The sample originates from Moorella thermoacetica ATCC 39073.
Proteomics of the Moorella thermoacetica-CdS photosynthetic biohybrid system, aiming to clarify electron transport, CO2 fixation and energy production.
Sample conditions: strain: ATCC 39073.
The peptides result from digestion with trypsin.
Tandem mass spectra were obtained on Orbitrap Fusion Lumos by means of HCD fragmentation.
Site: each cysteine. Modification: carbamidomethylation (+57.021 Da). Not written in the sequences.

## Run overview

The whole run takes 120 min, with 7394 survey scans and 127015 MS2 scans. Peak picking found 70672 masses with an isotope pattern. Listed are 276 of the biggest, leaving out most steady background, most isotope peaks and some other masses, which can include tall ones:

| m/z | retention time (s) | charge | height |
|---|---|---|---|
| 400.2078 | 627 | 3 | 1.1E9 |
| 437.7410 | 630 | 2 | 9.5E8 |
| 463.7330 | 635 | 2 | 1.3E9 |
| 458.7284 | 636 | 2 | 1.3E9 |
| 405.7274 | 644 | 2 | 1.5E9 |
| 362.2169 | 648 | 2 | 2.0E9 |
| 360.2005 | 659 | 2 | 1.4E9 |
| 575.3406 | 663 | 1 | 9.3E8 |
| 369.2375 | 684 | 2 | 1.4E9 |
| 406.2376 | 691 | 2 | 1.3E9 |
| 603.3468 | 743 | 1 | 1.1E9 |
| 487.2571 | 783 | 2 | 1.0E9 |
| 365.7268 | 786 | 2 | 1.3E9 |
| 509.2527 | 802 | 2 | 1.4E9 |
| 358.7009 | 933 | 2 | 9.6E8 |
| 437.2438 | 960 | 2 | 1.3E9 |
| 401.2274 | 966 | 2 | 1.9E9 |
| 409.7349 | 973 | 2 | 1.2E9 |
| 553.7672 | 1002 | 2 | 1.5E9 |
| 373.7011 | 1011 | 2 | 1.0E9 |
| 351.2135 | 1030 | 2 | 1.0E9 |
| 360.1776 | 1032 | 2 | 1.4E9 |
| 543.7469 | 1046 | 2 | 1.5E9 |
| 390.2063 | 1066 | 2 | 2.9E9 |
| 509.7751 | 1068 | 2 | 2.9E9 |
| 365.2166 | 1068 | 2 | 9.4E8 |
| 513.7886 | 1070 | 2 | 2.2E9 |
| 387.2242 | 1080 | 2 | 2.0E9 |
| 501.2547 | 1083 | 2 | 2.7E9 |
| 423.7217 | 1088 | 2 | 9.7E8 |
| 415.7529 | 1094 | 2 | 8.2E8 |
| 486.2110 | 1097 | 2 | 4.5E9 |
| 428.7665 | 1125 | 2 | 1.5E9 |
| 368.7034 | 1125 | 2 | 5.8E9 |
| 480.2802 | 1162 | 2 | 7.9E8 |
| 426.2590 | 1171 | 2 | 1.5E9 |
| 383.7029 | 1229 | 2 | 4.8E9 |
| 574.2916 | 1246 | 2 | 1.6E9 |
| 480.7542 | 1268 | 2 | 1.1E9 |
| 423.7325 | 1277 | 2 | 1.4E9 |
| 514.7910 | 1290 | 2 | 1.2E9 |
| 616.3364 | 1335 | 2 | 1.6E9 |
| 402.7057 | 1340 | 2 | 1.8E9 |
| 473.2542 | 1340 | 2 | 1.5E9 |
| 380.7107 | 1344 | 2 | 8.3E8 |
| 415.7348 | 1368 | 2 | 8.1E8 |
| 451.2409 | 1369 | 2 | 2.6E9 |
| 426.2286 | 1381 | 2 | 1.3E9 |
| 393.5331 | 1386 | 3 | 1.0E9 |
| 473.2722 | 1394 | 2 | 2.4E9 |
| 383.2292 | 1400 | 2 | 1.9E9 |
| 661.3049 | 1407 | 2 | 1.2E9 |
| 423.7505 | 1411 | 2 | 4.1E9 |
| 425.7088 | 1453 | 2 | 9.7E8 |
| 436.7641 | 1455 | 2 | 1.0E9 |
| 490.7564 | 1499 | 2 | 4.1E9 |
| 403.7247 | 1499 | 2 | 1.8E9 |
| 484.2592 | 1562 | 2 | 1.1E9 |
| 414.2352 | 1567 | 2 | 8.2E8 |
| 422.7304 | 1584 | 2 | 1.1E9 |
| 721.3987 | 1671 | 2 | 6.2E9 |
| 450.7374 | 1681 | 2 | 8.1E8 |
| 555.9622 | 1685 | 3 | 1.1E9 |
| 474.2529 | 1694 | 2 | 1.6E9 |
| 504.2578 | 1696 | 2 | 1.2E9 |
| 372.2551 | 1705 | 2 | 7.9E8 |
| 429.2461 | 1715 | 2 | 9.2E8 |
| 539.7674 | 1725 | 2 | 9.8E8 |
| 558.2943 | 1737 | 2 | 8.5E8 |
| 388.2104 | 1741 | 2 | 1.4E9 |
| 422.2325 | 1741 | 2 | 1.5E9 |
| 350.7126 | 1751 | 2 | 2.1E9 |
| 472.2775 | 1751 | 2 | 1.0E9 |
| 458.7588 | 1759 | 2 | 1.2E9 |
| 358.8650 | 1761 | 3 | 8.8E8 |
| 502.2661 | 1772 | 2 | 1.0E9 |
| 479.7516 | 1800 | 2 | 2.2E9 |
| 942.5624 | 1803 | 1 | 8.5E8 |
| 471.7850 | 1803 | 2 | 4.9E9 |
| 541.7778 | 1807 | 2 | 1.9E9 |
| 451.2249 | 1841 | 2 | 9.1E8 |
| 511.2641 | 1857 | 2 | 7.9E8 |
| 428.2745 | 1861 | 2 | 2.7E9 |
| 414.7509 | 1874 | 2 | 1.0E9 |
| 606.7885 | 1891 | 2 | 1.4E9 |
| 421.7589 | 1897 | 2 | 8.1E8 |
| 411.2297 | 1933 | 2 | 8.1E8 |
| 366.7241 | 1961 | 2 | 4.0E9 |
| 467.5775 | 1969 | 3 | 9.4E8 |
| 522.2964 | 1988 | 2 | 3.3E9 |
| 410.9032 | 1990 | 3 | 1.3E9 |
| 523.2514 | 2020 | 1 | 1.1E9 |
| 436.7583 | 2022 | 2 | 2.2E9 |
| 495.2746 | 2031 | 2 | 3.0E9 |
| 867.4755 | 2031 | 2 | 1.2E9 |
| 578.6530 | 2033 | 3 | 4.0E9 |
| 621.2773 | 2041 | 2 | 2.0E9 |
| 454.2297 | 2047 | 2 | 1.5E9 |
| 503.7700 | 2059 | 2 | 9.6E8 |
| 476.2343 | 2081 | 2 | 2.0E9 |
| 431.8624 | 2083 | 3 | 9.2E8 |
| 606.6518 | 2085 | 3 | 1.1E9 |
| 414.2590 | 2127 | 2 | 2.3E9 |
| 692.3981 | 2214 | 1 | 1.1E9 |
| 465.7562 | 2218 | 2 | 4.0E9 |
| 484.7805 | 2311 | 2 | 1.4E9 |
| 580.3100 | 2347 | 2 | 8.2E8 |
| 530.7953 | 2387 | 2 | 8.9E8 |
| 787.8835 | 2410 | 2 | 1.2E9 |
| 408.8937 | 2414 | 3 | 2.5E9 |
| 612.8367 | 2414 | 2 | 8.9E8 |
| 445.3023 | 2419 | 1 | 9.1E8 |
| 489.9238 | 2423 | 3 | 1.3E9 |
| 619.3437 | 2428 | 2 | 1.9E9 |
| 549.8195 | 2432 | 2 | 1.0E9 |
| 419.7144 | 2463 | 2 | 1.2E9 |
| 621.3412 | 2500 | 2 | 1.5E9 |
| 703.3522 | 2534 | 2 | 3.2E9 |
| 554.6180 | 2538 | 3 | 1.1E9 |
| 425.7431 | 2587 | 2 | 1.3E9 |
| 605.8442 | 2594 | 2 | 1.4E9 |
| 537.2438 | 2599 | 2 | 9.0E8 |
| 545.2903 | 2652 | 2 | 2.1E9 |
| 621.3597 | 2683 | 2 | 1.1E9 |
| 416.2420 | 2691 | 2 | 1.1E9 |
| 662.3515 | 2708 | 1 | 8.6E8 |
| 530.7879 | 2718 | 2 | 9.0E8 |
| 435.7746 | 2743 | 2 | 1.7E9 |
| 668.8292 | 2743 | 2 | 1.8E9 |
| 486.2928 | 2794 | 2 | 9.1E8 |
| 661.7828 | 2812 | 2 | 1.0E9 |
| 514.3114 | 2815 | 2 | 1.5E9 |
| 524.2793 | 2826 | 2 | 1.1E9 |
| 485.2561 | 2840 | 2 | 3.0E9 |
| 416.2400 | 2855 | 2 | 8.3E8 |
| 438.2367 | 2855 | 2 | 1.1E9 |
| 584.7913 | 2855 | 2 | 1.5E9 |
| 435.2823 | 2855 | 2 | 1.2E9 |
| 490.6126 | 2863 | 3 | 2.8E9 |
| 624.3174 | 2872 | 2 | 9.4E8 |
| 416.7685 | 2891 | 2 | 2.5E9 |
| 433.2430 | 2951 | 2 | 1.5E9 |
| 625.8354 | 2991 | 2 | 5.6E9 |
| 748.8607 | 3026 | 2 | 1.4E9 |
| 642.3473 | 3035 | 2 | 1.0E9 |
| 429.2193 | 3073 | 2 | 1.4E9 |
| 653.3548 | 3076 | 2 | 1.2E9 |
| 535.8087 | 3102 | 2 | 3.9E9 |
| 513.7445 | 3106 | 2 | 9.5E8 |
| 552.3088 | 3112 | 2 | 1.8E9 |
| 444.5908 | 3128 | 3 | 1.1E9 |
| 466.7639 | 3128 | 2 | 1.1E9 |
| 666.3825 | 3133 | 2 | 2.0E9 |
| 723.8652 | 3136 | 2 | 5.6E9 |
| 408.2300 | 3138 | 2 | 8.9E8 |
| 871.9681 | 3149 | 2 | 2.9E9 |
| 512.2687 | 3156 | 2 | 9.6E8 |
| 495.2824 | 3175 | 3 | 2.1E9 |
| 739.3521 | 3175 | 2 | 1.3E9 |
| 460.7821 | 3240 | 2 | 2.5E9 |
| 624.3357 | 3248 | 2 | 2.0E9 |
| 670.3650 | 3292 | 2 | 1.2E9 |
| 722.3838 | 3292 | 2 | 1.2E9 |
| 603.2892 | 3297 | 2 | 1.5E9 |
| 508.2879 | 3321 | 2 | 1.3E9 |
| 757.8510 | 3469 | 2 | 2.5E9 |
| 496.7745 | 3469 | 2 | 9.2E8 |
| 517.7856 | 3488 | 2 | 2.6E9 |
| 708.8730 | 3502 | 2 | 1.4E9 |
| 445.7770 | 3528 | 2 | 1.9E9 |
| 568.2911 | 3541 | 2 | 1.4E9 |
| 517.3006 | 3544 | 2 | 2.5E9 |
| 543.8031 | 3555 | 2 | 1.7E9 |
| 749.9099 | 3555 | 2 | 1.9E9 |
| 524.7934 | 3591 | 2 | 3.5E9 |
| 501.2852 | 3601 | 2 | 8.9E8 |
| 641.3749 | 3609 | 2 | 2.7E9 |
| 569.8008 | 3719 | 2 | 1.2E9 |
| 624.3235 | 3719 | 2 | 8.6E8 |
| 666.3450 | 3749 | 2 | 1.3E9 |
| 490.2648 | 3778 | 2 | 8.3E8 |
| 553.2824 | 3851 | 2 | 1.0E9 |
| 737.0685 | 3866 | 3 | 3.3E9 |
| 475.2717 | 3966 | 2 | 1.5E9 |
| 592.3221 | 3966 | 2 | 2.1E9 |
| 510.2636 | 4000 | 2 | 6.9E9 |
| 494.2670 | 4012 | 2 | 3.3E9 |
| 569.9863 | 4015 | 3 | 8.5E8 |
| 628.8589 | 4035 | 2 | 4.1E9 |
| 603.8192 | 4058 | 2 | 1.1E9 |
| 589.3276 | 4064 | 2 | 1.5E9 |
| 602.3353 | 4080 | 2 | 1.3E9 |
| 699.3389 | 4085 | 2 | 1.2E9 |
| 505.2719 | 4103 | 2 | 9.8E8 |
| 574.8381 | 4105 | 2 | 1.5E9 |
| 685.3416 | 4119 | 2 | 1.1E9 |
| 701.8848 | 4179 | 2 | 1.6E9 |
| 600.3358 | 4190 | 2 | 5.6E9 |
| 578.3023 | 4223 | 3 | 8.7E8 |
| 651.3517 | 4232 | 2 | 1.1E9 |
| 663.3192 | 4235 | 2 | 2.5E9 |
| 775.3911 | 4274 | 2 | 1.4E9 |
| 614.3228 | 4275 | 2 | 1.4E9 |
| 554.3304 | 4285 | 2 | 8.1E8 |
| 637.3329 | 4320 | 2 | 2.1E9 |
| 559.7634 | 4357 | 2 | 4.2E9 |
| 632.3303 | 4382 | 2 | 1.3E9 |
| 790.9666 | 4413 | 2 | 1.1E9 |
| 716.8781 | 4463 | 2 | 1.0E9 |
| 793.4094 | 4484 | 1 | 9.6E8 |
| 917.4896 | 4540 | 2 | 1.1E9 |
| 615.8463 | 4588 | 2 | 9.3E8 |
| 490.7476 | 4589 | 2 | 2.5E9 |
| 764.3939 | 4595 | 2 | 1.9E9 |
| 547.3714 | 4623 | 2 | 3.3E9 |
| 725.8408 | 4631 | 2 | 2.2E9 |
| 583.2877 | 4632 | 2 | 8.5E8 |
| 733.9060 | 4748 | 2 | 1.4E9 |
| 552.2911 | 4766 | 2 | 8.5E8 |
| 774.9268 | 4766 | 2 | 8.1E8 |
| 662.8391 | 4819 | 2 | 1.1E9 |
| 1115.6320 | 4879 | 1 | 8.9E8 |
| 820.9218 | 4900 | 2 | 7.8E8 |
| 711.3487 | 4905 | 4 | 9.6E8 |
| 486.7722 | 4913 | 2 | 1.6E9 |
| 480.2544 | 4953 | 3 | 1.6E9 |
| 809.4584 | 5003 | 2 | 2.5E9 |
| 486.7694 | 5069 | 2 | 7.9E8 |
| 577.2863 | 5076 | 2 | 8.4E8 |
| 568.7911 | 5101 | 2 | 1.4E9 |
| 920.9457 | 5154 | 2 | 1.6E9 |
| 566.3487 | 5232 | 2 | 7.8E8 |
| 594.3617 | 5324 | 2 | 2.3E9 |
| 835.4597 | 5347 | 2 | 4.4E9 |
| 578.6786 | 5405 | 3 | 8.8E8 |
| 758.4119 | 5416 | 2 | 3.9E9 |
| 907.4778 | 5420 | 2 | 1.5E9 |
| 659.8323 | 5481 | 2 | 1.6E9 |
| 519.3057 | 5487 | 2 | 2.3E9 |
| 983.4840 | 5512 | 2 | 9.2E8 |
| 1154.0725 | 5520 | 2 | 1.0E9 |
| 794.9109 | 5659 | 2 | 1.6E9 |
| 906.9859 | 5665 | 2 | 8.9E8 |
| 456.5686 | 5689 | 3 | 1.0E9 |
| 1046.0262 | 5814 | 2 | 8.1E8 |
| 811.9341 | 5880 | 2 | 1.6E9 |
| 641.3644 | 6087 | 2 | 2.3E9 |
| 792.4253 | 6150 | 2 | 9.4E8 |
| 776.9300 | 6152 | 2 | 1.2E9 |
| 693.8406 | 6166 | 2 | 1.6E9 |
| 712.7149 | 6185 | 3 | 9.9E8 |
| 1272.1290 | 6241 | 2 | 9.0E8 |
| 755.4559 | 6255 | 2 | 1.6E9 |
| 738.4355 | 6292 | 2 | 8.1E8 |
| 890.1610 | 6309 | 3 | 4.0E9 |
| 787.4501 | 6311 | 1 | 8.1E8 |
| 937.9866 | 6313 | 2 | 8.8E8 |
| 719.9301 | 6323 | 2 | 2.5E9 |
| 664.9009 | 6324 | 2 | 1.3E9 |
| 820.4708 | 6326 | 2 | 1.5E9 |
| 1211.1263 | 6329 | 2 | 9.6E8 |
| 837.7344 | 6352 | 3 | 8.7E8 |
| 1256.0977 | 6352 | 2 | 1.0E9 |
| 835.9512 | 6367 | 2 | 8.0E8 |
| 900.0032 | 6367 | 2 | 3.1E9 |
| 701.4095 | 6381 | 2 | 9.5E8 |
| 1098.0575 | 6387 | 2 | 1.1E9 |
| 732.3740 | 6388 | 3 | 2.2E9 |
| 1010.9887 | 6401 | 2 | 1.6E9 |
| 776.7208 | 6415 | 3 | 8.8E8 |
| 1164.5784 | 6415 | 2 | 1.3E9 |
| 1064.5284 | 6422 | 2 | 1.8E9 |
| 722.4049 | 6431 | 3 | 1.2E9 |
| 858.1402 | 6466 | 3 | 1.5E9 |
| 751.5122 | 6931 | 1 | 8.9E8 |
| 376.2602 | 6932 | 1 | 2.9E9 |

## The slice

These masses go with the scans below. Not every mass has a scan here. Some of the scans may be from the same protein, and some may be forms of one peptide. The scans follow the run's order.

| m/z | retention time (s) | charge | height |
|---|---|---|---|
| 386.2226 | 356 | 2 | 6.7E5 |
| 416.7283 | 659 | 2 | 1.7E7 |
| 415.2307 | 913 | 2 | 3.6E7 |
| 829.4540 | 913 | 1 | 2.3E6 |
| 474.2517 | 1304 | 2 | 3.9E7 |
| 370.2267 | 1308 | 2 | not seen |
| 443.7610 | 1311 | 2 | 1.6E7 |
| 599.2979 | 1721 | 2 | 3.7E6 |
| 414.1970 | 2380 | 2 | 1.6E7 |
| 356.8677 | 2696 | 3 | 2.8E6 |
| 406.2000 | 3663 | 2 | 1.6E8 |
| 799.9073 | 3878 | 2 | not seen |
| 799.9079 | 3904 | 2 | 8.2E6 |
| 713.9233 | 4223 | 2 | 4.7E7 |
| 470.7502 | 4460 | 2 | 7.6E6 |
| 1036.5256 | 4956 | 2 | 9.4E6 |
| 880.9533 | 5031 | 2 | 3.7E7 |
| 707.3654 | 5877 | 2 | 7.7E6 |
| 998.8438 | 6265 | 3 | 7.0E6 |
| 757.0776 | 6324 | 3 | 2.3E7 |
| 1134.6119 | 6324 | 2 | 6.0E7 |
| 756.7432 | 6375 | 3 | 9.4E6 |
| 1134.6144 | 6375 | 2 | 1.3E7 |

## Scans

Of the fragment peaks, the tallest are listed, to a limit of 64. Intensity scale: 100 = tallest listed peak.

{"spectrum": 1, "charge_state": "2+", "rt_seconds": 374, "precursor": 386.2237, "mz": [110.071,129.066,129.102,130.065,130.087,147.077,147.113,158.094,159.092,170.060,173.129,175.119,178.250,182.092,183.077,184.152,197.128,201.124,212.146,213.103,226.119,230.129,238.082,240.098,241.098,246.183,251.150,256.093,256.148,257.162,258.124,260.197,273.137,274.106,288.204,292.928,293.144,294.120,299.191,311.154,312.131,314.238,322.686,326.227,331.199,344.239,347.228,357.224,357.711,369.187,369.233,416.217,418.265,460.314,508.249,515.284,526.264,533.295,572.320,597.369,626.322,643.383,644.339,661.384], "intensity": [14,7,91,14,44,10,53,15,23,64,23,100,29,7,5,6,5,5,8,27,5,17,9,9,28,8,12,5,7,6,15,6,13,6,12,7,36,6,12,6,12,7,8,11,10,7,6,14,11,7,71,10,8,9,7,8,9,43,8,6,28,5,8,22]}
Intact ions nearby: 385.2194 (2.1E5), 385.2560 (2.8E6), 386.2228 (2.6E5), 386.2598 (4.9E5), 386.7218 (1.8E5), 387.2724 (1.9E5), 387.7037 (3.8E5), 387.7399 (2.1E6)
Annotated peaks:
* 129.102 = y1-H2O+
* 147.113 = y1+
* 130.087 = y1-NH3+
* 110.071 = imm(H)
* 299.191 = y5++
* 312.131 = b3+
* 147.077 = a2+
* 526.264 = b5+
* 460.314 = y4+
* 246.183 = y2+
* 508.249 = b5-H2O+
* 294.120 = b3-H2O+
* 347.228 = y3+
* 597.369 = y5+
Proposed sequence: SSHLTVK 0.99

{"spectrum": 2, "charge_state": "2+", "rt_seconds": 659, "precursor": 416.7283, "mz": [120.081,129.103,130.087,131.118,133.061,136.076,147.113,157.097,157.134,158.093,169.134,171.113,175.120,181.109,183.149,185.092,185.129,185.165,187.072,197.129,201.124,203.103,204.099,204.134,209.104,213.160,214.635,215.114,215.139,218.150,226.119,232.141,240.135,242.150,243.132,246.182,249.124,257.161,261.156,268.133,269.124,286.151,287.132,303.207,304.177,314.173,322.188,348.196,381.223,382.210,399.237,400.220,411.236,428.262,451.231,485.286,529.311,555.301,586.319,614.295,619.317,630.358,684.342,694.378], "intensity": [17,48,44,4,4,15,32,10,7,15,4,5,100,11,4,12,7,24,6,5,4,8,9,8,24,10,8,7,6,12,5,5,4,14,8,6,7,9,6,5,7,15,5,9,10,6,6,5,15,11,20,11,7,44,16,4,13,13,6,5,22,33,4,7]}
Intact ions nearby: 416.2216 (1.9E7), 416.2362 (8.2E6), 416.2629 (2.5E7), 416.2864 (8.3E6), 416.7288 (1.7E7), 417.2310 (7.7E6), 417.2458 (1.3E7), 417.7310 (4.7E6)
Annotated peaks:
* 175.120 = y1+
* 428.262 = y4+
* 630.358 = y6+
* 158.093 = y1-NH3+
* 529.311 = y5+
* 185.092 = b2-H2O+
* 203.103 = b2+
* 214.635 = y4++
* 411.236 = y4-NH3+
* 215.114 = y2-NH3+
* 232.141 = y2+
Proposed sequence: TTTTPVGR 0.99
Further peaks fit a co-eluting peptide: HALEYAK, charge 2, m/z 416.22; its peaks: y1+ 147.113, b2+ 209.104, y2+ 218.150, b3+ 322.188, b4+ 451.231, b5+ 614.295, y6+ 694.378

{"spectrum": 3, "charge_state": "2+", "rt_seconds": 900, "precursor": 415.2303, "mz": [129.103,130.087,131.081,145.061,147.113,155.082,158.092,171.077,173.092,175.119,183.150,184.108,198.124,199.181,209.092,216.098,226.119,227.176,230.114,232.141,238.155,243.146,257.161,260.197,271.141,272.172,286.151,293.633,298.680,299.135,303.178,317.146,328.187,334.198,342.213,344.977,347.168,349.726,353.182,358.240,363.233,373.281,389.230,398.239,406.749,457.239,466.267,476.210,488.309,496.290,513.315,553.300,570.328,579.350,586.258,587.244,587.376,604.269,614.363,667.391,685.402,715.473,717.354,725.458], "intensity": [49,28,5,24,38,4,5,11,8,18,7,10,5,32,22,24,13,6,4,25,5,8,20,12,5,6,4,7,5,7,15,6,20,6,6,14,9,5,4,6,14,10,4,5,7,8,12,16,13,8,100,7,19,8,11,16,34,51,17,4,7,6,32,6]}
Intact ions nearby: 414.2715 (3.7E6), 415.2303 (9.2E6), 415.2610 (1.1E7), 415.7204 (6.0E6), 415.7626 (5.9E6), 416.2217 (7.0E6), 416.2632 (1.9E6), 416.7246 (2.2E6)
Annotated peaks:
* 513.315 = y5+
* 216.098 = b3+
* 145.061 = b2+
* 257.161 = y5++
* 175.119 = y1+
* 614.363 = y6+
* 303.178 = y3+
* 496.290 = y5-NH3+
* 685.402 = y7+
* 299.135 = b4-H2O+
* 317.146 = b4+
* 334.198 = y7-H2O++
* 158.092 = y1-NH3+
* 298.680 = y6-H2O++
* 230.114 = int. GAT
* 286.151 = y3-NH3+
* 667.391 = y7-H2O+
Proposed sequence: SGATPLGAR 0.99
Further peaks fit a co-eluting peptide: NKVDLIK, charge 2, m/z 415.26; its peaks: y1+ 147.113, b2+ 243.146, y2+ 260.197, b3+ 342.213, y3+ 373.281, b4+ 457.239, y4+ 488.309, b5+ 570.328, y5+ 587.376, y6+ 715.473

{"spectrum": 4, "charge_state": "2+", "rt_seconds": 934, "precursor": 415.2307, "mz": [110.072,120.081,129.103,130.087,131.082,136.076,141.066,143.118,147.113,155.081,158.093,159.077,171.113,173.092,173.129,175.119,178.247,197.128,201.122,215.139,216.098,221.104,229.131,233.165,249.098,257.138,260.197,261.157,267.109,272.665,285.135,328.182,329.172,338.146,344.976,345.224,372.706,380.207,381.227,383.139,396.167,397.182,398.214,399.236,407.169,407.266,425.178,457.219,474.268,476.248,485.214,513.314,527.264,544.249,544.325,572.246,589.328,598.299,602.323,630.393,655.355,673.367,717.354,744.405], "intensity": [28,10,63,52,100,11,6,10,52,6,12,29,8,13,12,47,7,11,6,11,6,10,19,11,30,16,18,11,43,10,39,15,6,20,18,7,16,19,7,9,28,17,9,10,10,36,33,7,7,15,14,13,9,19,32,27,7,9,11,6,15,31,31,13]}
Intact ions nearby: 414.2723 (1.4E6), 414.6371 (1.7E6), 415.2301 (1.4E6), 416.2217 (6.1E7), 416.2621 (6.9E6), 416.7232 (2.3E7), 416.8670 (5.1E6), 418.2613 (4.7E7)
Same precursor as scan 3. Recurring here: that scan's b3+, y1+ and y5+.
Annotated peaks:
* 175.119 = y1+
* 229.131 = y2-NH3+
* 513.314 = y5+
* 158.093 = y1-NH3+
* 399.236 = y4-NH3+
* 216.098 = b3+
Proposed sequence: SGATPLGAR 0.90

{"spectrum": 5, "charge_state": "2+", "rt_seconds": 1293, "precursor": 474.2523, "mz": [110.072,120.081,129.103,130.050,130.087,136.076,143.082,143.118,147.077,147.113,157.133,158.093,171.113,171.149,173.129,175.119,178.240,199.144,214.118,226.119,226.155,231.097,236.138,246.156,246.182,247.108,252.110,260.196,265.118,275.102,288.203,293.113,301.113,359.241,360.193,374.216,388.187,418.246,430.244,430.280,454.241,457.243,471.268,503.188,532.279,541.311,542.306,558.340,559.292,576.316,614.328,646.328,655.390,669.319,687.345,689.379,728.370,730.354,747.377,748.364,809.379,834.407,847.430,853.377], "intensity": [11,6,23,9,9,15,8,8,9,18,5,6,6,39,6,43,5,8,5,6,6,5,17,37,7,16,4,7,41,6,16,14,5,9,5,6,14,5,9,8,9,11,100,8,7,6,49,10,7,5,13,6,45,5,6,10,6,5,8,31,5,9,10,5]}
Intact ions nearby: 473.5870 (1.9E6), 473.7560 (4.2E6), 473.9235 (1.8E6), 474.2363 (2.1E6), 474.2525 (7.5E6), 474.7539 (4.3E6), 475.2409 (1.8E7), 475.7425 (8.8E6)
Annotated peaks:
* 471.268 = y4+
* 542.306 = y5+
* 655.390 = y6+
* 175.119 = y1+
* 265.118 = a2+
* 246.156 = y2+
* 236.138 = y4++
* 136.076 = imm(Y)
* 388.187 = b3-H2O+
* 293.113 = b2+
* 454.241 = y4-NH3+
* 275.102 = b2-H2O+
* 226.119 = int. PQ
* 158.093 = y1-NH3+
* 374.216 = y3+
Proposed sequence: EYLAPQAR 0.99
Further peaks fit a co-eluting peptide: EEMQAIAR, charge 2, m/z 474.24; its peaks: y3+ 359.241, y4+ 430.280, y5+ 558.340, y6+ 689.379

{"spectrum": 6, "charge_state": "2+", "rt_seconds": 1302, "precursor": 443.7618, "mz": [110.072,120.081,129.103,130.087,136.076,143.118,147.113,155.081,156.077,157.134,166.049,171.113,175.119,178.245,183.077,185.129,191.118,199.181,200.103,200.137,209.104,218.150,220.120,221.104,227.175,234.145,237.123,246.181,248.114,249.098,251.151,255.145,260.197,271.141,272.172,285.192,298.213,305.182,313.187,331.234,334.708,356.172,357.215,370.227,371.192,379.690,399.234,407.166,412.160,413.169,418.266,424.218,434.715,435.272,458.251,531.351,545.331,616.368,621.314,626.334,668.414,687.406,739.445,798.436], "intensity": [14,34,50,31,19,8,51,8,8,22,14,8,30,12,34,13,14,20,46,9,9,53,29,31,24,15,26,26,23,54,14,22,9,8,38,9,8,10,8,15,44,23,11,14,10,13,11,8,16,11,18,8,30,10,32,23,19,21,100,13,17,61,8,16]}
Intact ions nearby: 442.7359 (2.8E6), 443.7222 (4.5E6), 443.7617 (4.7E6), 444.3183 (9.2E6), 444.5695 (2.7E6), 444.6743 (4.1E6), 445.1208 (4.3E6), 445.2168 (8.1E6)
Annotated peaks:
* 147.113 = y1+
* 129.103 = y1-H2O+
* 334.708 = y6++
* 120.081 = imm(F)
* 130.087 = y1-NH3+
* 356.172 = b3+
* 531.351 = y5+
* 418.266 = y4+
* 668.414 = y6+
* 234.145 = y2+
* 370.227 = y7++
* 110.072 = imm(H)
* 191.118 = a2+
* 435.272 = int. AHLL
* 305.182 = y3+
* 739.445 = y7+
* 298.213 = int. LLA
Proposed sequence: FAHLLASK 0.99

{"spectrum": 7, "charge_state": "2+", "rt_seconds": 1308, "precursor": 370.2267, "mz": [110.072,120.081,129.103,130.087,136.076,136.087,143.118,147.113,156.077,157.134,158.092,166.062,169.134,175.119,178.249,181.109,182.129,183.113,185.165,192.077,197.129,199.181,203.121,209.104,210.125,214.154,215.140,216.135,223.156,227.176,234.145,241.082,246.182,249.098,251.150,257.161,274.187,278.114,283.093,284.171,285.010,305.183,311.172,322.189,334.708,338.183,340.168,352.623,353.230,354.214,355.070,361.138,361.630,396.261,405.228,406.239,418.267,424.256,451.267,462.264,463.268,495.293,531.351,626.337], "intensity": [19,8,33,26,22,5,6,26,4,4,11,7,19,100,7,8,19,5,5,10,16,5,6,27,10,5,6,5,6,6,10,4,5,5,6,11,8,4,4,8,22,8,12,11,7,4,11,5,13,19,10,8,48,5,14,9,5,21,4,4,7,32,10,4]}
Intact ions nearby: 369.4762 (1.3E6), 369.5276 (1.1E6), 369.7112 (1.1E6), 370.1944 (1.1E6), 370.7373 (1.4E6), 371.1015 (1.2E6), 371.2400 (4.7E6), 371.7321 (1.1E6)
Compared with scan 6, this peptide measures about 147.07 Da lighter. Shared peaks include that scan's y1+, y2+, y3+, y4+, y5+ and y6++. Shifted by that mass: that scan's b3+ to 209.104 (b2+ here).
Annotated peaks:
* 129.103 = y1-H2O+
* 209.104 = b2+
* 130.087 = y1-NH3+
* 147.113 = y1+
* 110.072 = imm(H)
* 322.189 = b3+
* 234.145 = y2+
* 531.351 = y5+
* 181.109 = a2+
* 305.183 = y3+
* 334.708 = y6++
* 418.267 = y4+
* 216.135 = y2-H2O+
Proposed sequence: AHLLASK 0.99

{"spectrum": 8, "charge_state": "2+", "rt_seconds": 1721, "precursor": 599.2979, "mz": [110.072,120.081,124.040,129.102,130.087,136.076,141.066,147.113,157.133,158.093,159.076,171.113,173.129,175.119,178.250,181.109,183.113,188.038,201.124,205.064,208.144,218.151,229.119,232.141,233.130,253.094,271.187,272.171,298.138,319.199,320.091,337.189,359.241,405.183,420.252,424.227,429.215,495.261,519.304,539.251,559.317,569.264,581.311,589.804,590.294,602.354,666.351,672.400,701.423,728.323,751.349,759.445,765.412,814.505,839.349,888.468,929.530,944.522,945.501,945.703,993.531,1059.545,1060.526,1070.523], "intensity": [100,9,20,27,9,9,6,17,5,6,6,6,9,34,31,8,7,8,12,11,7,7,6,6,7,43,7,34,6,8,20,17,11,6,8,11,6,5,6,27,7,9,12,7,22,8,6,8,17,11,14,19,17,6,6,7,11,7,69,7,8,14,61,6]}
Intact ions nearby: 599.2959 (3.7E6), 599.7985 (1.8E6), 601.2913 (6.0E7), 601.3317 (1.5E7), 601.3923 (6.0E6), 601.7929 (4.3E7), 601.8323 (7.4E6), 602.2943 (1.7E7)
Annotated peaks:
* 129.102 = y1-H2O+
* 590.294 = parent-H2O++
* 320.091 = b3+
* 147.113 = y1+
* 701.423 = y7-CH4SO+
* 765.412 = y7+
* 201.124 = y2-NH3+
* 929.530 = y9-CH4SO+
* 205.064 = b2+
* 130.087 = y1-NH3+
* 319.199 = y3+
* 420.252 = y4+
* 993.531 = y9+
* 602.354 = y6-CH4SO+
* 218.151 = y2+
* 141.066 = b2-CH4SO+
* 814.505 = y8-CH4SO+
* 666.351 = y6+
Proposed sequence: GM[Oxidation]DIVM[Oxidation]VTTAK 0.99
Further peaks fit a co-eluting peptide: HDGQSLAEIAR, charge 2, m/z 598.80; its peaks: y1+ 175.119, b2+ 253.094, y3+ 359.241, y5+ 559.317, y9+ 944.522, y10+ 1059.545

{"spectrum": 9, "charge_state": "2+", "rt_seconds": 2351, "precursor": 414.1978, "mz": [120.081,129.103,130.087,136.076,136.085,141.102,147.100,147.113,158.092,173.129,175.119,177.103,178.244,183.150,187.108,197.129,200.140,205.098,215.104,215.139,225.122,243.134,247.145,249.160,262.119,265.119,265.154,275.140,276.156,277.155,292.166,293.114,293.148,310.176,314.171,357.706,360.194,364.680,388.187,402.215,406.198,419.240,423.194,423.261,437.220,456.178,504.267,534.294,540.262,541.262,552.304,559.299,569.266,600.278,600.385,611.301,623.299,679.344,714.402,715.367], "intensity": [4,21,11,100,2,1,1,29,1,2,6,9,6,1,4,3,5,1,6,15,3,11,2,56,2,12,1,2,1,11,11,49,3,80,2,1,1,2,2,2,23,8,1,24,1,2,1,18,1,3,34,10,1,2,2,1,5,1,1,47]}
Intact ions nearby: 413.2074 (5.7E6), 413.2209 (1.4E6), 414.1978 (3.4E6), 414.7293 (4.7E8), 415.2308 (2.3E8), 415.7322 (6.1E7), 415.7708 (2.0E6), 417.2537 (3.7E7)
Annotated peaks:
* 559.299 = y5-CH4SO+
* 177.103 = a2+
* 419.240 = y3+
* 175.119 = y1+
* 623.299 = y5+
* 120.081 = imm(F)
* 262.119 = b3+
* 402.215 = y3-NH3+
* 205.098 = b2+
* 158.092 = y1-NH3+
Proposed sequence: GFGM[Oxidation]PFR 0.90

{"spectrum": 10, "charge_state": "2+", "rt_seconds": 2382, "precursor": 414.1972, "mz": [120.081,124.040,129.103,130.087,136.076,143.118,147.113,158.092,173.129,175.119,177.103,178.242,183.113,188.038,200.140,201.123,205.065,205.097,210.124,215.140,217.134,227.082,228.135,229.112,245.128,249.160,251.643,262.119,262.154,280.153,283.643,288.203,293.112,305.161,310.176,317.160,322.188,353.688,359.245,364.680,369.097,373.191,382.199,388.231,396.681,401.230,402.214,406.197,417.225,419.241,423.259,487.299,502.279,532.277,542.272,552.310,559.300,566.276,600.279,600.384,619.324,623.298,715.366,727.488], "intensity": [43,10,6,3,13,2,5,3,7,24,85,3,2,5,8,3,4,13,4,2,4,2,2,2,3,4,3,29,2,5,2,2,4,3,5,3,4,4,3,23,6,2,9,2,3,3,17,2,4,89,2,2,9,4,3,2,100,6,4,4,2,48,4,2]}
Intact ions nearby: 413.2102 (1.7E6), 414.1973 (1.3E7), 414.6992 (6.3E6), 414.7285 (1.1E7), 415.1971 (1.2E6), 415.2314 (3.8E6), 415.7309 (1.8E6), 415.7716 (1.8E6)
The same precursor as scan 9. Shared peaks include scan 9's b2+, b3+, y1+, y3+ and y5+.
Annotated peaks:
* 559.300 = y5-CH4SO+
* 419.241 = y3+
* 177.103 = a2+
* 623.298 = y5+
* 120.081 = imm(F)
* 262.119 = b3+
* 175.119 = y1+
* 402.214 = y3-NH3+
* 205.097 = b2+
* 382.199 = parent-CH4SO++
* 502.279 = y4-CH4SO+
* 566.276 = y4+
* 205.065 = int. GM[Oxidation]
* 217.134 = int. PF-CO
* 322.188 = y2+
* 401.230 = y3-H2O+
* 305.161 = y2-NH3+
* 158.092 = y1-NH3+
* 245.128 = int. PF
* 251.643 = y4-CH4SO++
* 283.643 = y4++
Proposed sequence: GFGM[Oxidation]PFR 0.99

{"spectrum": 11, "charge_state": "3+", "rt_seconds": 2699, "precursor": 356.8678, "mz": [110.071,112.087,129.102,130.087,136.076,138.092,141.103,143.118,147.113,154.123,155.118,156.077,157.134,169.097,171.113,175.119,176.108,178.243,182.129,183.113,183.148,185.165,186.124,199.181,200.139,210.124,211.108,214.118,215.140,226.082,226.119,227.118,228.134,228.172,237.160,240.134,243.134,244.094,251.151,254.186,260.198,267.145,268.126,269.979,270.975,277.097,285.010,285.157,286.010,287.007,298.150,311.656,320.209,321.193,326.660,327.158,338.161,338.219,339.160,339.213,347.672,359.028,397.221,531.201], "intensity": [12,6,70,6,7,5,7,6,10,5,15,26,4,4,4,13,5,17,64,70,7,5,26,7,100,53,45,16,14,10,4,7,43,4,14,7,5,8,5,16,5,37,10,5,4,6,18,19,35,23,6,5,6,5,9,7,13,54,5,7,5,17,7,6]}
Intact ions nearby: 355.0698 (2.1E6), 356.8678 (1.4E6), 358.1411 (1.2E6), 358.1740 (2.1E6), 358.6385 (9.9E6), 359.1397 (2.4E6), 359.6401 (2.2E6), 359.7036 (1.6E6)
Annotated peaks:
* 156.077 = y1+
* 110.071 = imm(H)
* 397.221 = y4+
* 227.118 = y2+
* 298.150 = y3+
* 226.119 = b2-H2O+
Proposed sequence: KDMLAIVAAH 0.45

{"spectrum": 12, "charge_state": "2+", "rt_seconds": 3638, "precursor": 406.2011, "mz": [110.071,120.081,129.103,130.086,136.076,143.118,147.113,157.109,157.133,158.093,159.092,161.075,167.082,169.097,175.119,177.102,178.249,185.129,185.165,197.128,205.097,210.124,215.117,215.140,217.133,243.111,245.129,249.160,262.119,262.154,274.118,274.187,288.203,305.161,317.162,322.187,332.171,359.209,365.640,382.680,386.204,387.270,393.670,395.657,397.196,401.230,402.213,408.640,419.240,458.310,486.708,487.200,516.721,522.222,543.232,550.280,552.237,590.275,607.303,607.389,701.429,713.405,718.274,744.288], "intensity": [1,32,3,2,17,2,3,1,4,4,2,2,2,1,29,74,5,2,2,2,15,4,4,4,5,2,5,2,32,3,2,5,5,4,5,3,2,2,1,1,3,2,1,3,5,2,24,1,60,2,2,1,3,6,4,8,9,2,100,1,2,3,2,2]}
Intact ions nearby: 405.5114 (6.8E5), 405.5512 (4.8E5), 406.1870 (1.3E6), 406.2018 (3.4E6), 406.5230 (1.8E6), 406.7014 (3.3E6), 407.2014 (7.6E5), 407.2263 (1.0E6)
Against scan 10, the neutral mass is about 15.99 Da lighter. Recurring here: scan 10's b2+, b3+, y1+, y2+ and y3+. Moved by the same mass: that scan's y4+ to 550.280, y5+ to 607.303.
Annotated peaks:
* 607.303 = y5+
* 177.102 = a2+
* 419.240 = y3+
* 120.081 = imm(F)
* 262.119 = b3+
* 175.119 = y1+
* 402.213 = y3-NH3+
* 205.097 = b2+
* 550.280 = y4+
* 217.133 = int. PF-CO
* 397.196 = parent-H2O++
* 245.129 = int. PF
* 305.161 = y2-NH3+
* 158.093 = y1-NH3+
* 322.187 = y2+
* 401.230 = y3-H2O+
* 590.275 = y5-NH3+
* 157.109 = y1-H2O+
Proposed sequence: GFGMPFR 0.99

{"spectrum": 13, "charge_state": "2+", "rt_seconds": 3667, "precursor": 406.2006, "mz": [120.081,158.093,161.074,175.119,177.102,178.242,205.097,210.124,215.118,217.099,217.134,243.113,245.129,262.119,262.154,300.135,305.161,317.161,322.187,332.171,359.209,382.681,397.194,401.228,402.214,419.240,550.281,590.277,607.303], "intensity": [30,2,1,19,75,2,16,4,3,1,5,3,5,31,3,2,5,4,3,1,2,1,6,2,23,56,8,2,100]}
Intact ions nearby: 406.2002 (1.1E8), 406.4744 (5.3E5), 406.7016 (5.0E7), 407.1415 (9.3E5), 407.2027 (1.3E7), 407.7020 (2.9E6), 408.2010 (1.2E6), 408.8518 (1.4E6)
The same precursor as scan 12 and at about the same time. Recurring here: scan 12's b2+, b3+, y1+, y2+, y3+, y4+ and y5+.
Annotated peaks:
* 607.303 = y5+
* 177.102 = a2+
* 419.240 = y3+
* 262.119 = b3+
* 120.081 = imm(F)
* 402.214 = y3-NH3+
* 175.119 = y1+
* 205.097 = b2+
* 550.281 = y4+
* 397.194 = parent-H2O++
* 217.134 = int. PF-CO
* 305.161 = y2-NH3+
* 245.129 = int. PF
* 322.187 = y2+
* 401.228 = y3-H2O+
* 590.277 = y5-NH3+
* 158.093 = y1-NH3+
Proposed sequence: GFGMPFR 0.99

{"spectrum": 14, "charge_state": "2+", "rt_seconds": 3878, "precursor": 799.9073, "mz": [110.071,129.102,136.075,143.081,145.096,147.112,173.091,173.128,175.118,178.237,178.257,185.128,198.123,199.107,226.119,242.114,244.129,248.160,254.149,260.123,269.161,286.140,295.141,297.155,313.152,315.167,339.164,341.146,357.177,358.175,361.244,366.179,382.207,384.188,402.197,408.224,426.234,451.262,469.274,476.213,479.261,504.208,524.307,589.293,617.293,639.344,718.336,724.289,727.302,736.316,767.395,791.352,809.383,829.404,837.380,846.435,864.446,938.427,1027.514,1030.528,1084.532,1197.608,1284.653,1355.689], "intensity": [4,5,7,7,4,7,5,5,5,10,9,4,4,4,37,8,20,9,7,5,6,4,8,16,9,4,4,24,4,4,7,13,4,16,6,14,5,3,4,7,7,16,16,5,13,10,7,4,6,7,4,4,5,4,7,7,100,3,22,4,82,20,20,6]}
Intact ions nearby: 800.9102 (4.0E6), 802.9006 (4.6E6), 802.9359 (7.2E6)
Annotated peaks:
* 864.446 = y7+
* 1084.532 = y9+
* 226.119 = b3-H2O+
* 341.146 = int. PQD
* 1027.514 = y8+
* 1197.608 = y10+
* 244.129 = b3+
* 1284.653 = y11+
* 297.155 = b4-H2O+
* 504.208 = int. YPQD
* 524.307 = y4+
* 384.188 = b5-H2O+
* 617.293 = int. PQDYL
* 248.160 = y2+
* 242.114 = int. TAS-H2O
* 361.244 = y3+
* 846.435 = y7-H2O+
* 136.075 = imm(Y)
* 147.112 = y1+
* 143.081 = b2+
* 718.336 = int. PQDYLT
* 402.197 = b5+
* 1355.689 = y12+
* 173.091 = int. AT
* 260.123 = int. TAS
* 129.102 = y1-H2O+
* 767.395 = y6+
* 145.096 = int. AT-CO
* 315.167 = b4+
Proposed sequence: AATASIGYPQDYLTK 0.99

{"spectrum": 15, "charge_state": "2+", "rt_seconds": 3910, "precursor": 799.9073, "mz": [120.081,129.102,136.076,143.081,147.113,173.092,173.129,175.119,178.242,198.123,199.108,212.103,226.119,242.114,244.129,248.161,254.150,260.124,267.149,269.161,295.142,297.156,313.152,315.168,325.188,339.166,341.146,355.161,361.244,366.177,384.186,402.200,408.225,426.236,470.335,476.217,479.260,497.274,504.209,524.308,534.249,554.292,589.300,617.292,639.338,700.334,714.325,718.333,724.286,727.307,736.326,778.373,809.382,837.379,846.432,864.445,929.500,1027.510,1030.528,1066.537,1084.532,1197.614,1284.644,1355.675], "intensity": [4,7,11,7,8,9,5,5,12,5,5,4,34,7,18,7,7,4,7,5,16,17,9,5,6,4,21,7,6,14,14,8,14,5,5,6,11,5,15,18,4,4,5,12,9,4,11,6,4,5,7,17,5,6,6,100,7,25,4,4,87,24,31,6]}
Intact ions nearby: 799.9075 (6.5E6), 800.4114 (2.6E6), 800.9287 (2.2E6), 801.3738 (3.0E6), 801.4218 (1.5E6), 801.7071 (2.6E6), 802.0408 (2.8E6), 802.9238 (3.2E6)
Same precursor as scan 14. Recurring here: scan 14's y3+, y4+, y7+, y8+, y9+, y10+, y11+ and y12+.
Annotated peaks:
* 864.445 = y7+
* 1084.532 = y9+
* 226.119 = b3-H2O+
* 1284.644 = y11+
* 1027.510 = y8+
* 1197.614 = y10+
* 341.146 = int. PQD
* 244.129 = b3+
* 524.308 = y4+
* 297.156 = b4-H2O+
* 504.209 = int. YPQD
* 384.186 = b5-H2O+
* 617.292 = int. PQDYL
* 136.076 = imm(Y)
* 639.338 = y5+
* 173.092 = int. AT
* 402.200 = b5+
* 147.113 = y1+
* 242.114 = int. TAS-H2O
* 129.102 = y1-H2O+
* 143.081 = b2+
* 248.161 = y2+
* 846.432 = y7-H2O+
* 361.244 = y3+
* 1355.675 = y12+
* 497.274 = b6-H2O+
* 315.168 = b4+
* 260.124 = int. TAS
* 554.292 = b7-H2O+
Proposed sequence: AATASIGYPQDYLTK 0.99

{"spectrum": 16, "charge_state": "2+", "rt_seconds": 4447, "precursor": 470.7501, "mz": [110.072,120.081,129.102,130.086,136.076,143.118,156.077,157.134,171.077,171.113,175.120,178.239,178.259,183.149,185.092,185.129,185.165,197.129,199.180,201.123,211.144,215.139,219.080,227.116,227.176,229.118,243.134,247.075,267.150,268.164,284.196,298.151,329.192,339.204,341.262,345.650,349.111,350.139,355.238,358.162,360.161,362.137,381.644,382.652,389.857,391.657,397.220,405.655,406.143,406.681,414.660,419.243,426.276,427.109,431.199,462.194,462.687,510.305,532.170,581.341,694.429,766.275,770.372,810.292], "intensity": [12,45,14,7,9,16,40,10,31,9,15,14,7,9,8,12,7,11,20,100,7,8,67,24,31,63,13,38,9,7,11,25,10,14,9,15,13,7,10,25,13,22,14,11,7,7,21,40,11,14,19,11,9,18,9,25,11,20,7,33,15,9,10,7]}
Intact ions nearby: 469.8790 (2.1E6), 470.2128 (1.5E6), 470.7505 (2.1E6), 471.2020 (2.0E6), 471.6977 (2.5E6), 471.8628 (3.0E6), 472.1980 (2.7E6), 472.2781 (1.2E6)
Annotated peaks:
* 219.080 = a2+
* 156.077 = y1+
* 247.075 = b2+
* 581.341 = y6+
* 298.151 = y3+
* 227.116 = y2+
* 397.220 = y4+
* 510.305 = y5+
* 694.429 = y7+
* 360.161 = b3+
* 110.072 = imm(H)
* 284.196 = int. AIV
* 431.199 = b4+
Proposed sequence: DMLAIVAAH 0.99

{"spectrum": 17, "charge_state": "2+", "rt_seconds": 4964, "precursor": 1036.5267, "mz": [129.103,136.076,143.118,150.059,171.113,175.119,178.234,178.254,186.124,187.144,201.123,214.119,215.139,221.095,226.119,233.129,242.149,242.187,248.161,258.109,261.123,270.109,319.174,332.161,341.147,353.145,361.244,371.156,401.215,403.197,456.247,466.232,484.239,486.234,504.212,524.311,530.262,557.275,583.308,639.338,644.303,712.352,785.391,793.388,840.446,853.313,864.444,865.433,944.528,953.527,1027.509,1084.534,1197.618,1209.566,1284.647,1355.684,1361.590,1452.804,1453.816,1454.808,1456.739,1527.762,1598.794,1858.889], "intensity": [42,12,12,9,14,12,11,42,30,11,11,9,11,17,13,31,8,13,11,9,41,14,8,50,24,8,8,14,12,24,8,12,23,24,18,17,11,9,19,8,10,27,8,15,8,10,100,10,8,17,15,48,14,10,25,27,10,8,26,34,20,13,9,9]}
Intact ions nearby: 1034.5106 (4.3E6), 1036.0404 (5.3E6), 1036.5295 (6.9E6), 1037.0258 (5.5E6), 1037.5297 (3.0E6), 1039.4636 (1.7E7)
Relative to scan 14, this peptide measures about 473.24 Da heavier. Shared peaks include that scan's y3+, y4+, y7+, y8+, y9+, y10+, y11+ and y12+.
Annotated peaks:
* 864.444 = y7+
* 332.161 = int. PYA
* 1084.534 = y9+
* 129.103 = y1-H2O+
* 186.124 = a2+
* 1355.684 = y12+
* 1284.647 = y11+
* 341.147 = int. PQD
* 403.197 = int. PYAA
* 1456.739 = y13+
* 504.212 = int. YPQD
* 524.311 = y4+
* 1027.509 = y8+
* 1197.618 = y10+
* 1527.762 = y14+
* 136.076 = imm(Y)
* 248.161 = y2+
* 1598.794 = y15+
* 214.119 = b2+
* 639.338 = y5+
* 361.244 = y3+
Proposed sequence: NVPYAATASIGYPQDYLTK 0.99

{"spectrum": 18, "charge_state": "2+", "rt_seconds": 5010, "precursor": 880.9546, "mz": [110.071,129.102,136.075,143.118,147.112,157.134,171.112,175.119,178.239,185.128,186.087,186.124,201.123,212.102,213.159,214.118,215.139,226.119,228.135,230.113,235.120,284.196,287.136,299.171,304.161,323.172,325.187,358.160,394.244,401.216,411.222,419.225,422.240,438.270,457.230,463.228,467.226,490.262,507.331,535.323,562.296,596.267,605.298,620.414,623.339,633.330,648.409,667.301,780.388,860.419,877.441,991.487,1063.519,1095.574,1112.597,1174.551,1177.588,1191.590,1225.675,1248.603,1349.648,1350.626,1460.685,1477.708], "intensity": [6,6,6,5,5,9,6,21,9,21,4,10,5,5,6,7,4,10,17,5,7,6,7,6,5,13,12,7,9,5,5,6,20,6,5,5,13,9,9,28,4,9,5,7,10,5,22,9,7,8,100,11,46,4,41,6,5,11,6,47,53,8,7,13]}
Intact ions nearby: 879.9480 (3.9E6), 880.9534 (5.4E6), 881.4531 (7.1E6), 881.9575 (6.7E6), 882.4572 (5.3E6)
Annotated peaks:
* 877.441 = y7+
* 1349.648 = y11+
* 1248.603 = y10+
* 1063.519 = y8+
* 185.128 = b2+
* 175.119 = y1+
* 228.135 = int. VQ
* 1477.708 = y12+
* 467.226 = y3+
* 596.267 = y4+
* 157.134 = a2+
* 394.244 = b4-H2O+
* 667.301 = y5+
* 860.419 = y7-NH3+
* 287.136 = y2-NH3+
* 780.388 = y6+
* 1460.685 = y12-NH3+
* 284.196 = b3+
* 1174.551 = y9-NH3+
* 136.075 = imm(Y)
* 171.112 = int. AV
* 299.171 = int. AVQ
* 411.222 = int. PLAE
* 304.161 = y2+
* 143.118 = int. AV-CO
* 212.102 = int. QT-H2O
* 230.113 = int. QT
* 186.087 = int. GQ
Proposed sequence: LAVQTGQWPLAEYER 0.99

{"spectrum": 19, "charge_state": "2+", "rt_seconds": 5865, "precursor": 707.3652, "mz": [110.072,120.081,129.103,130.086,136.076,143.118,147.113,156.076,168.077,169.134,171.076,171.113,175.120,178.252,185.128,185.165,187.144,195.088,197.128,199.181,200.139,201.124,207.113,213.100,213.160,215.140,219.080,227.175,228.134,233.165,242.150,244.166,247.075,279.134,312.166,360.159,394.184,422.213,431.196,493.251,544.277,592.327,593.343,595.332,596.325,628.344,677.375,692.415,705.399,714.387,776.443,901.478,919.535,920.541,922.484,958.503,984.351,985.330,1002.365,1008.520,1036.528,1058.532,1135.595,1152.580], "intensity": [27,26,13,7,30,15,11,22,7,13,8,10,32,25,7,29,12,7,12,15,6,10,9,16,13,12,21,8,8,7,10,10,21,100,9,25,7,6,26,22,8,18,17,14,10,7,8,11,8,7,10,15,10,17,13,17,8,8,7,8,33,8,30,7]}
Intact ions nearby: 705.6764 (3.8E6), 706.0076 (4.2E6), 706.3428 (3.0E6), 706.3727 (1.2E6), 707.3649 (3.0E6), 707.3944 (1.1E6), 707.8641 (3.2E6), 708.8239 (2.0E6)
Compared with scan 16, this peptide measures about 473.23 Da heavier. Recurring here: scan 16's b2+, b3+ and b4+.
Annotated peaks:
* 279.134 = y2+
* 1036.528 = b10+
* 1135.595 = b11+
* 136.076 = imm(Y)
* 110.072 = imm(H)
* 431.196 = b4+
* 360.159 = b3+
* 247.075 = b2+
* 219.080 = a2+
* 922.484 = b9+
* 242.150 = int. VAA
* 544.277 = b5+
* 714.387 = b7+
* 394.184 = int. AAHN
* 422.213 = int. AHNV
Proposed sequence: DMLAIVAAHNVPY 0.99

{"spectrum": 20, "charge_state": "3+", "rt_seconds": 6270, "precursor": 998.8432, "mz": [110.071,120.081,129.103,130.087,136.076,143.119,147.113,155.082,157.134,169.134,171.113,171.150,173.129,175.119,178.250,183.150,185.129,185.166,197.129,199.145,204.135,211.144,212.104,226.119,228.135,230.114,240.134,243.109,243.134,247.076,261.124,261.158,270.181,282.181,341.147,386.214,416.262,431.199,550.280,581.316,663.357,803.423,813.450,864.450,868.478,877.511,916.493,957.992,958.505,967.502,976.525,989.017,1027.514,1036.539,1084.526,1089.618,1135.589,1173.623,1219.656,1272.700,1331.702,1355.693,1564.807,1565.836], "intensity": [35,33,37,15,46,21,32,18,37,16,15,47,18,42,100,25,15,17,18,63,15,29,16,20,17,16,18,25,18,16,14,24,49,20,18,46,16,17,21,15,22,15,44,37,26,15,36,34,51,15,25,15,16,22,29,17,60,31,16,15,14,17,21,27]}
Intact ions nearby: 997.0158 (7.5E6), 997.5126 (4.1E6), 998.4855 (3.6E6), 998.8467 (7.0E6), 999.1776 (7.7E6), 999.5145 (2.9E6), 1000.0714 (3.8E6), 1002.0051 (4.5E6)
Annotated peaks:
* 1135.589 = b11+
* 136.076 = imm(Y)
* 864.450 = y7+
* 129.103 = y1-H2O+
* 916.493 = y26+++
* 110.071 = imm(H)
* 147.113 = y1+
* 1084.526 = y9+
* 1036.539 = b10+
* 341.147 = int. PQD
* 1355.693 = y12+
* 431.199 = b4+
* 1027.514 = y8+
* 247.076 = b2+
* 130.087 = y1-NH3+
Proposed sequence: DMLAIVAAHNVPYAATASIGYPQDYLTK isolated at M+1 0.90

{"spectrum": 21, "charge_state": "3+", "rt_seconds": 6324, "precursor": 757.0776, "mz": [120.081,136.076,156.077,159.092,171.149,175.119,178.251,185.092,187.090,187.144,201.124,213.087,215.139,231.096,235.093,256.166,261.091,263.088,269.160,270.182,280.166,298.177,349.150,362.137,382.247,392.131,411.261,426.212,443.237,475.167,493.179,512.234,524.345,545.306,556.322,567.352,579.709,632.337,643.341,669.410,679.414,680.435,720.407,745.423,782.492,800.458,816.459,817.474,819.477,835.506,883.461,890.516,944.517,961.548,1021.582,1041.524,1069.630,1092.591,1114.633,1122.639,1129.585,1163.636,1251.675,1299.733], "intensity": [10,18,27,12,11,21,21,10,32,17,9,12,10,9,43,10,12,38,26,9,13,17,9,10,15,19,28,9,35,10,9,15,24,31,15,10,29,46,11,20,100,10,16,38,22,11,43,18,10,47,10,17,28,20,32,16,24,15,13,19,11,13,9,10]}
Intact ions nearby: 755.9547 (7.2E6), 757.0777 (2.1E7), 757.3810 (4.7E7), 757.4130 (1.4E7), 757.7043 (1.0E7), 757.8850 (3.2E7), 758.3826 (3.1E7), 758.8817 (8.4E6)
Annotated peaks:
* 632.337 = y6+
* 816.459 = y8+
* 745.423 = y7+
* 545.306 = y5+
* 944.517 = y9+
* 175.119 = y1+
* 1041.524 = b12+
* 1114.633 = y11+
* 171.149 = a2+
* 256.166 = b3+
* 270.182 = int. VGL
Proposed sequence: VVGLAGDGGTVDIGLQALSGAIER isolated at M+1 0.90

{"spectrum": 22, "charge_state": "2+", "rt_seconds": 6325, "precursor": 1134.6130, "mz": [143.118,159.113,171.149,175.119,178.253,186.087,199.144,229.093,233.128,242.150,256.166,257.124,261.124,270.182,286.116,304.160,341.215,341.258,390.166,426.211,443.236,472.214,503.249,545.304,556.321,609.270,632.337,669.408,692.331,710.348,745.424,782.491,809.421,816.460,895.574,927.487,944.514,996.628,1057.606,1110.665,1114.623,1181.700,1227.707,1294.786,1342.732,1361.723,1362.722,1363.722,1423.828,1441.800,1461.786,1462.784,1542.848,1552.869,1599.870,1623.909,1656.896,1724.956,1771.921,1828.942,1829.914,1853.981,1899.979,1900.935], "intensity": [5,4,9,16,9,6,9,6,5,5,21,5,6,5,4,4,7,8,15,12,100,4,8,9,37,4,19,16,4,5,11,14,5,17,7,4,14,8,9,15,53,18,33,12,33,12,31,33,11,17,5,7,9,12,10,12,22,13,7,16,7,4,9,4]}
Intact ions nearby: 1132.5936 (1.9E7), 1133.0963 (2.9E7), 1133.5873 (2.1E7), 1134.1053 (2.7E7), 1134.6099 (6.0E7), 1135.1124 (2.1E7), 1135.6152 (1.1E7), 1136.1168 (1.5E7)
Annotated peaks:
* 1114.623 = y11+
* 1342.732 = y13+
* 1227.707 = y12+
* 1656.896 = y17+
* 256.166 = b3+
* 632.337 = y6+
* 816.460 = y8+
* 1441.800 = y14+
* 1828.942 = y19+
* 175.119 = y1+
* 944.514 = y9+
* 745.424 = y7+
* 1599.870 = y16+
* 1542.848 = y15+
* 545.304 = y5+
* 1899.979 = y20+
* 171.149 = a2+
* 199.144 = b2+
* 1057.606 = y10+
* 1771.921 = y18+
* 242.150 = int. LQ
* 270.182 = int. VGL
* 809.421 = b10-H2O+
* 304.160 = y2+
* 927.487 = y9-NH3+
Proposed sequence: VVGLAGDGGTVDIGLQALSGAIER 0.99
Further peaks fit a co-eluting peptide: SVNNGATAEELANTLLLLPGNR, charge 2, m/z 1134.11; its peaks: y4+ 443.236, b5+ 472.214, y5+ 556.321, y6+ 669.408, y7+ 782.491, y8+ 895.574, y9+ 996.628, y10+ 1110.665, y11+ 1181.700, y12+ 1294.786, y13+ 1423.828, y14+ 1552.869, y15+ 1623.909, y16+ 1724.956

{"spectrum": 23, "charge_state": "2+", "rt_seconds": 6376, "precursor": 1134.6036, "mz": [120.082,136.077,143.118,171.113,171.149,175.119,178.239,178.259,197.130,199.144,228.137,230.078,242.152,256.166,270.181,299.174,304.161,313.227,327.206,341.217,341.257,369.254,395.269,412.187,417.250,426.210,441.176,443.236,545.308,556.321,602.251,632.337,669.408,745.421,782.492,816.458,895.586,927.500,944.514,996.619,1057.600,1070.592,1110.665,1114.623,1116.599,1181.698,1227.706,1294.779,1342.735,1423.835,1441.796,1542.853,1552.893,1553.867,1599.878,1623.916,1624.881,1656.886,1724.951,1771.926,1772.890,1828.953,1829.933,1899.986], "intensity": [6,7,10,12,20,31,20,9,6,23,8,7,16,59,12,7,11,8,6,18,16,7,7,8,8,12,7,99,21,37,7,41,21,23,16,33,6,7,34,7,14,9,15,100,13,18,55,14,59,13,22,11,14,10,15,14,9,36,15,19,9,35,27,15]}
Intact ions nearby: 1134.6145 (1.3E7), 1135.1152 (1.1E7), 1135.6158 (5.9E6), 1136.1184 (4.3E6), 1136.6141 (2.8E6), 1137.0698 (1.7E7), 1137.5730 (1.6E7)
The same precursor as scan 22. The peaks in common include scan 22's y13+, y14+, y15+, y16+, y17+, y18+, y19+ and y20+.
Annotated peaks:
* 1114.623 = y11+
* 1342.735 = y13+
* 256.166 = b3+
* 1227.706 = y12+
* 632.337 = y6+
* 1656.886 = y17+
* 1828.953 = y19+
* 944.514 = y9+
* 816.458 = y8+
* 175.119 = y1+
* 745.421 = y7+
* 199.144 = b2+
* 1441.796 = y14+
* 545.308 = y5+
* 171.149 = a2+
* 1771.926 = y18+
* 341.217 = int. VGLA
* 341.257 = a4+
* 242.152 = int. LQ
* 1899.986 = y20+
* 1599.878 = y16+
* 1057.600 = y10+
* 171.113 = int. GL
* 270.181 = int. VGL
* 304.161 = y2+
* 1542.853 = y15+
* 143.118 = int. GL-CO
* 417.250 = y3+
* 230.078 = int. GDG
* 369.254 = b4+
* 927.500 = y9-NH3+
* 299.174 = int. GLQ
Proposed sequence: VVGLAGDGGTVDIGLQALSGAIER 0.90

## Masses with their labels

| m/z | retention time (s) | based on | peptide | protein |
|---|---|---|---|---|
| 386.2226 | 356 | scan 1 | SSHLTVK | Pyruvate ferredoxin oxidoreductase, beta subunit (Q2RH68) |
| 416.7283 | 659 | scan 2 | TTTTPVGR | Pyruvate ferredoxin oxidoreductase, beta subunit (Q2RH68) |
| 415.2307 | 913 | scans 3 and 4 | SGATPLGAR | Pyruvate ferredoxin oxidoreductase, beta subunit (Q2RH68) |
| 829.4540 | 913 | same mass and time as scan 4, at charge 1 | SGATPLGAR | Pyruvate ferredoxin oxidoreductase, beta subunit (Q2RH68) |
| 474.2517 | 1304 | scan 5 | EYLAPQAR | Pyruvate ferredoxin oxidoreductase, beta subunit (Q2RH68) |
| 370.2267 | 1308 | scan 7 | AHLLASK | Pyruvate ferredoxin oxidoreductase, beta subunit (Q2RH68) |
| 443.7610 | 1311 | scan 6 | FAHLLASK | Pyruvate ferredoxin oxidoreductase, beta subunit (Q2RH68) |
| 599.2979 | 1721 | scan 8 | GM[Oxidation]DIVM[Oxidation]VTTAK | rplE |
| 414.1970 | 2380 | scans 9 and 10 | GFGM[Oxidation]PFR | rplE |
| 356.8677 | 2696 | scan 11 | KDMLAIVAAH (only a guess) | Pyruvate ferredoxin oxidoreductase, beta subunit (Q2RH68), if the peptide is right |
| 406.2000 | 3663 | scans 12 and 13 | GFGMPFR | rplE |
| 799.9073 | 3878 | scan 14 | AATASIGYPQDYLTK | Pyruvate ferredoxin oxidoreductase, beta subunit (Q2RH68) |
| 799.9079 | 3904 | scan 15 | AATASIGYPQDYLTK | Pyruvate ferredoxin oxidoreductase, beta subunit (Q2RH68) |
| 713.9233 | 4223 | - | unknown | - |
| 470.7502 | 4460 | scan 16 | DMLAIVAAH | Pyruvate ferredoxin oxidoreductase, beta subunit (Q2RH68) |
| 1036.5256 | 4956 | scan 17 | NVPYAATASIGYPQDYLTK | Pyruvate ferredoxin oxidoreductase, beta subunit (Q2RH68) |
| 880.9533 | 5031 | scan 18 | LAVQTGQWPLAEYER | Pyruvate ferredoxin oxidoreductase, beta subunit (Q2RH68) |
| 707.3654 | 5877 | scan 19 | DMLAIVAAHNVPY | Pyruvate ferredoxin oxidoreductase, beta subunit (Q2RH68) |
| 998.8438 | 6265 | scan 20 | DMLAIVAAHNVPYAATASIGYPQDYLTK isolated at M+1 | Pyruvate ferredoxin oxidoreductase, beta subunit (Q2RH68) |
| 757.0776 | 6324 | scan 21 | VVGLAGDGGTVDIGLQALSGAIER isolated at M+1 | Pyruvate ferredoxin oxidoreductase, beta subunit (Q2RH68) |
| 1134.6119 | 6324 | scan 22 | VVGLAGDGGTVDIGLQALSGAIER | Pyruvate ferredoxin oxidoreductase, beta subunit (Q2RH68) |
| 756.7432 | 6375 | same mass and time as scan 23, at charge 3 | VVGLAGDGGTVDIGLQALSGAIER | Pyruvate ferredoxin oxidoreductase, beta subunit (Q2RH68) |
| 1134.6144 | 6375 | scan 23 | VVGLAGDGGTVDIGLQALSGAIER | Pyruvate ferredoxin oxidoreductase, beta subunit (Q2RH68) |

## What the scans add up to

- Scans 1, 2, 3, 4, 5, 6, 7, 14, 15, 16, 17, 18, 19, 20, 21, 22 and 23: 13 peptides of Pyruvate ferredoxin oxidoreductase, beta subunit (Moth_1921, Q2RH68). These scans cover residues 93-116, 138-154, 165-192, 218-224, 228-242 and 258-273 of its 273 residues. Scan 11 may belong here too.
- Scans 8, 9, 10, 12 and 13: 2 peptides of Large ribosomal subunit protein uL5 (rplE, Q2RFQ9). These scans cover residues 151-161 and 172-178 of its 180 residues.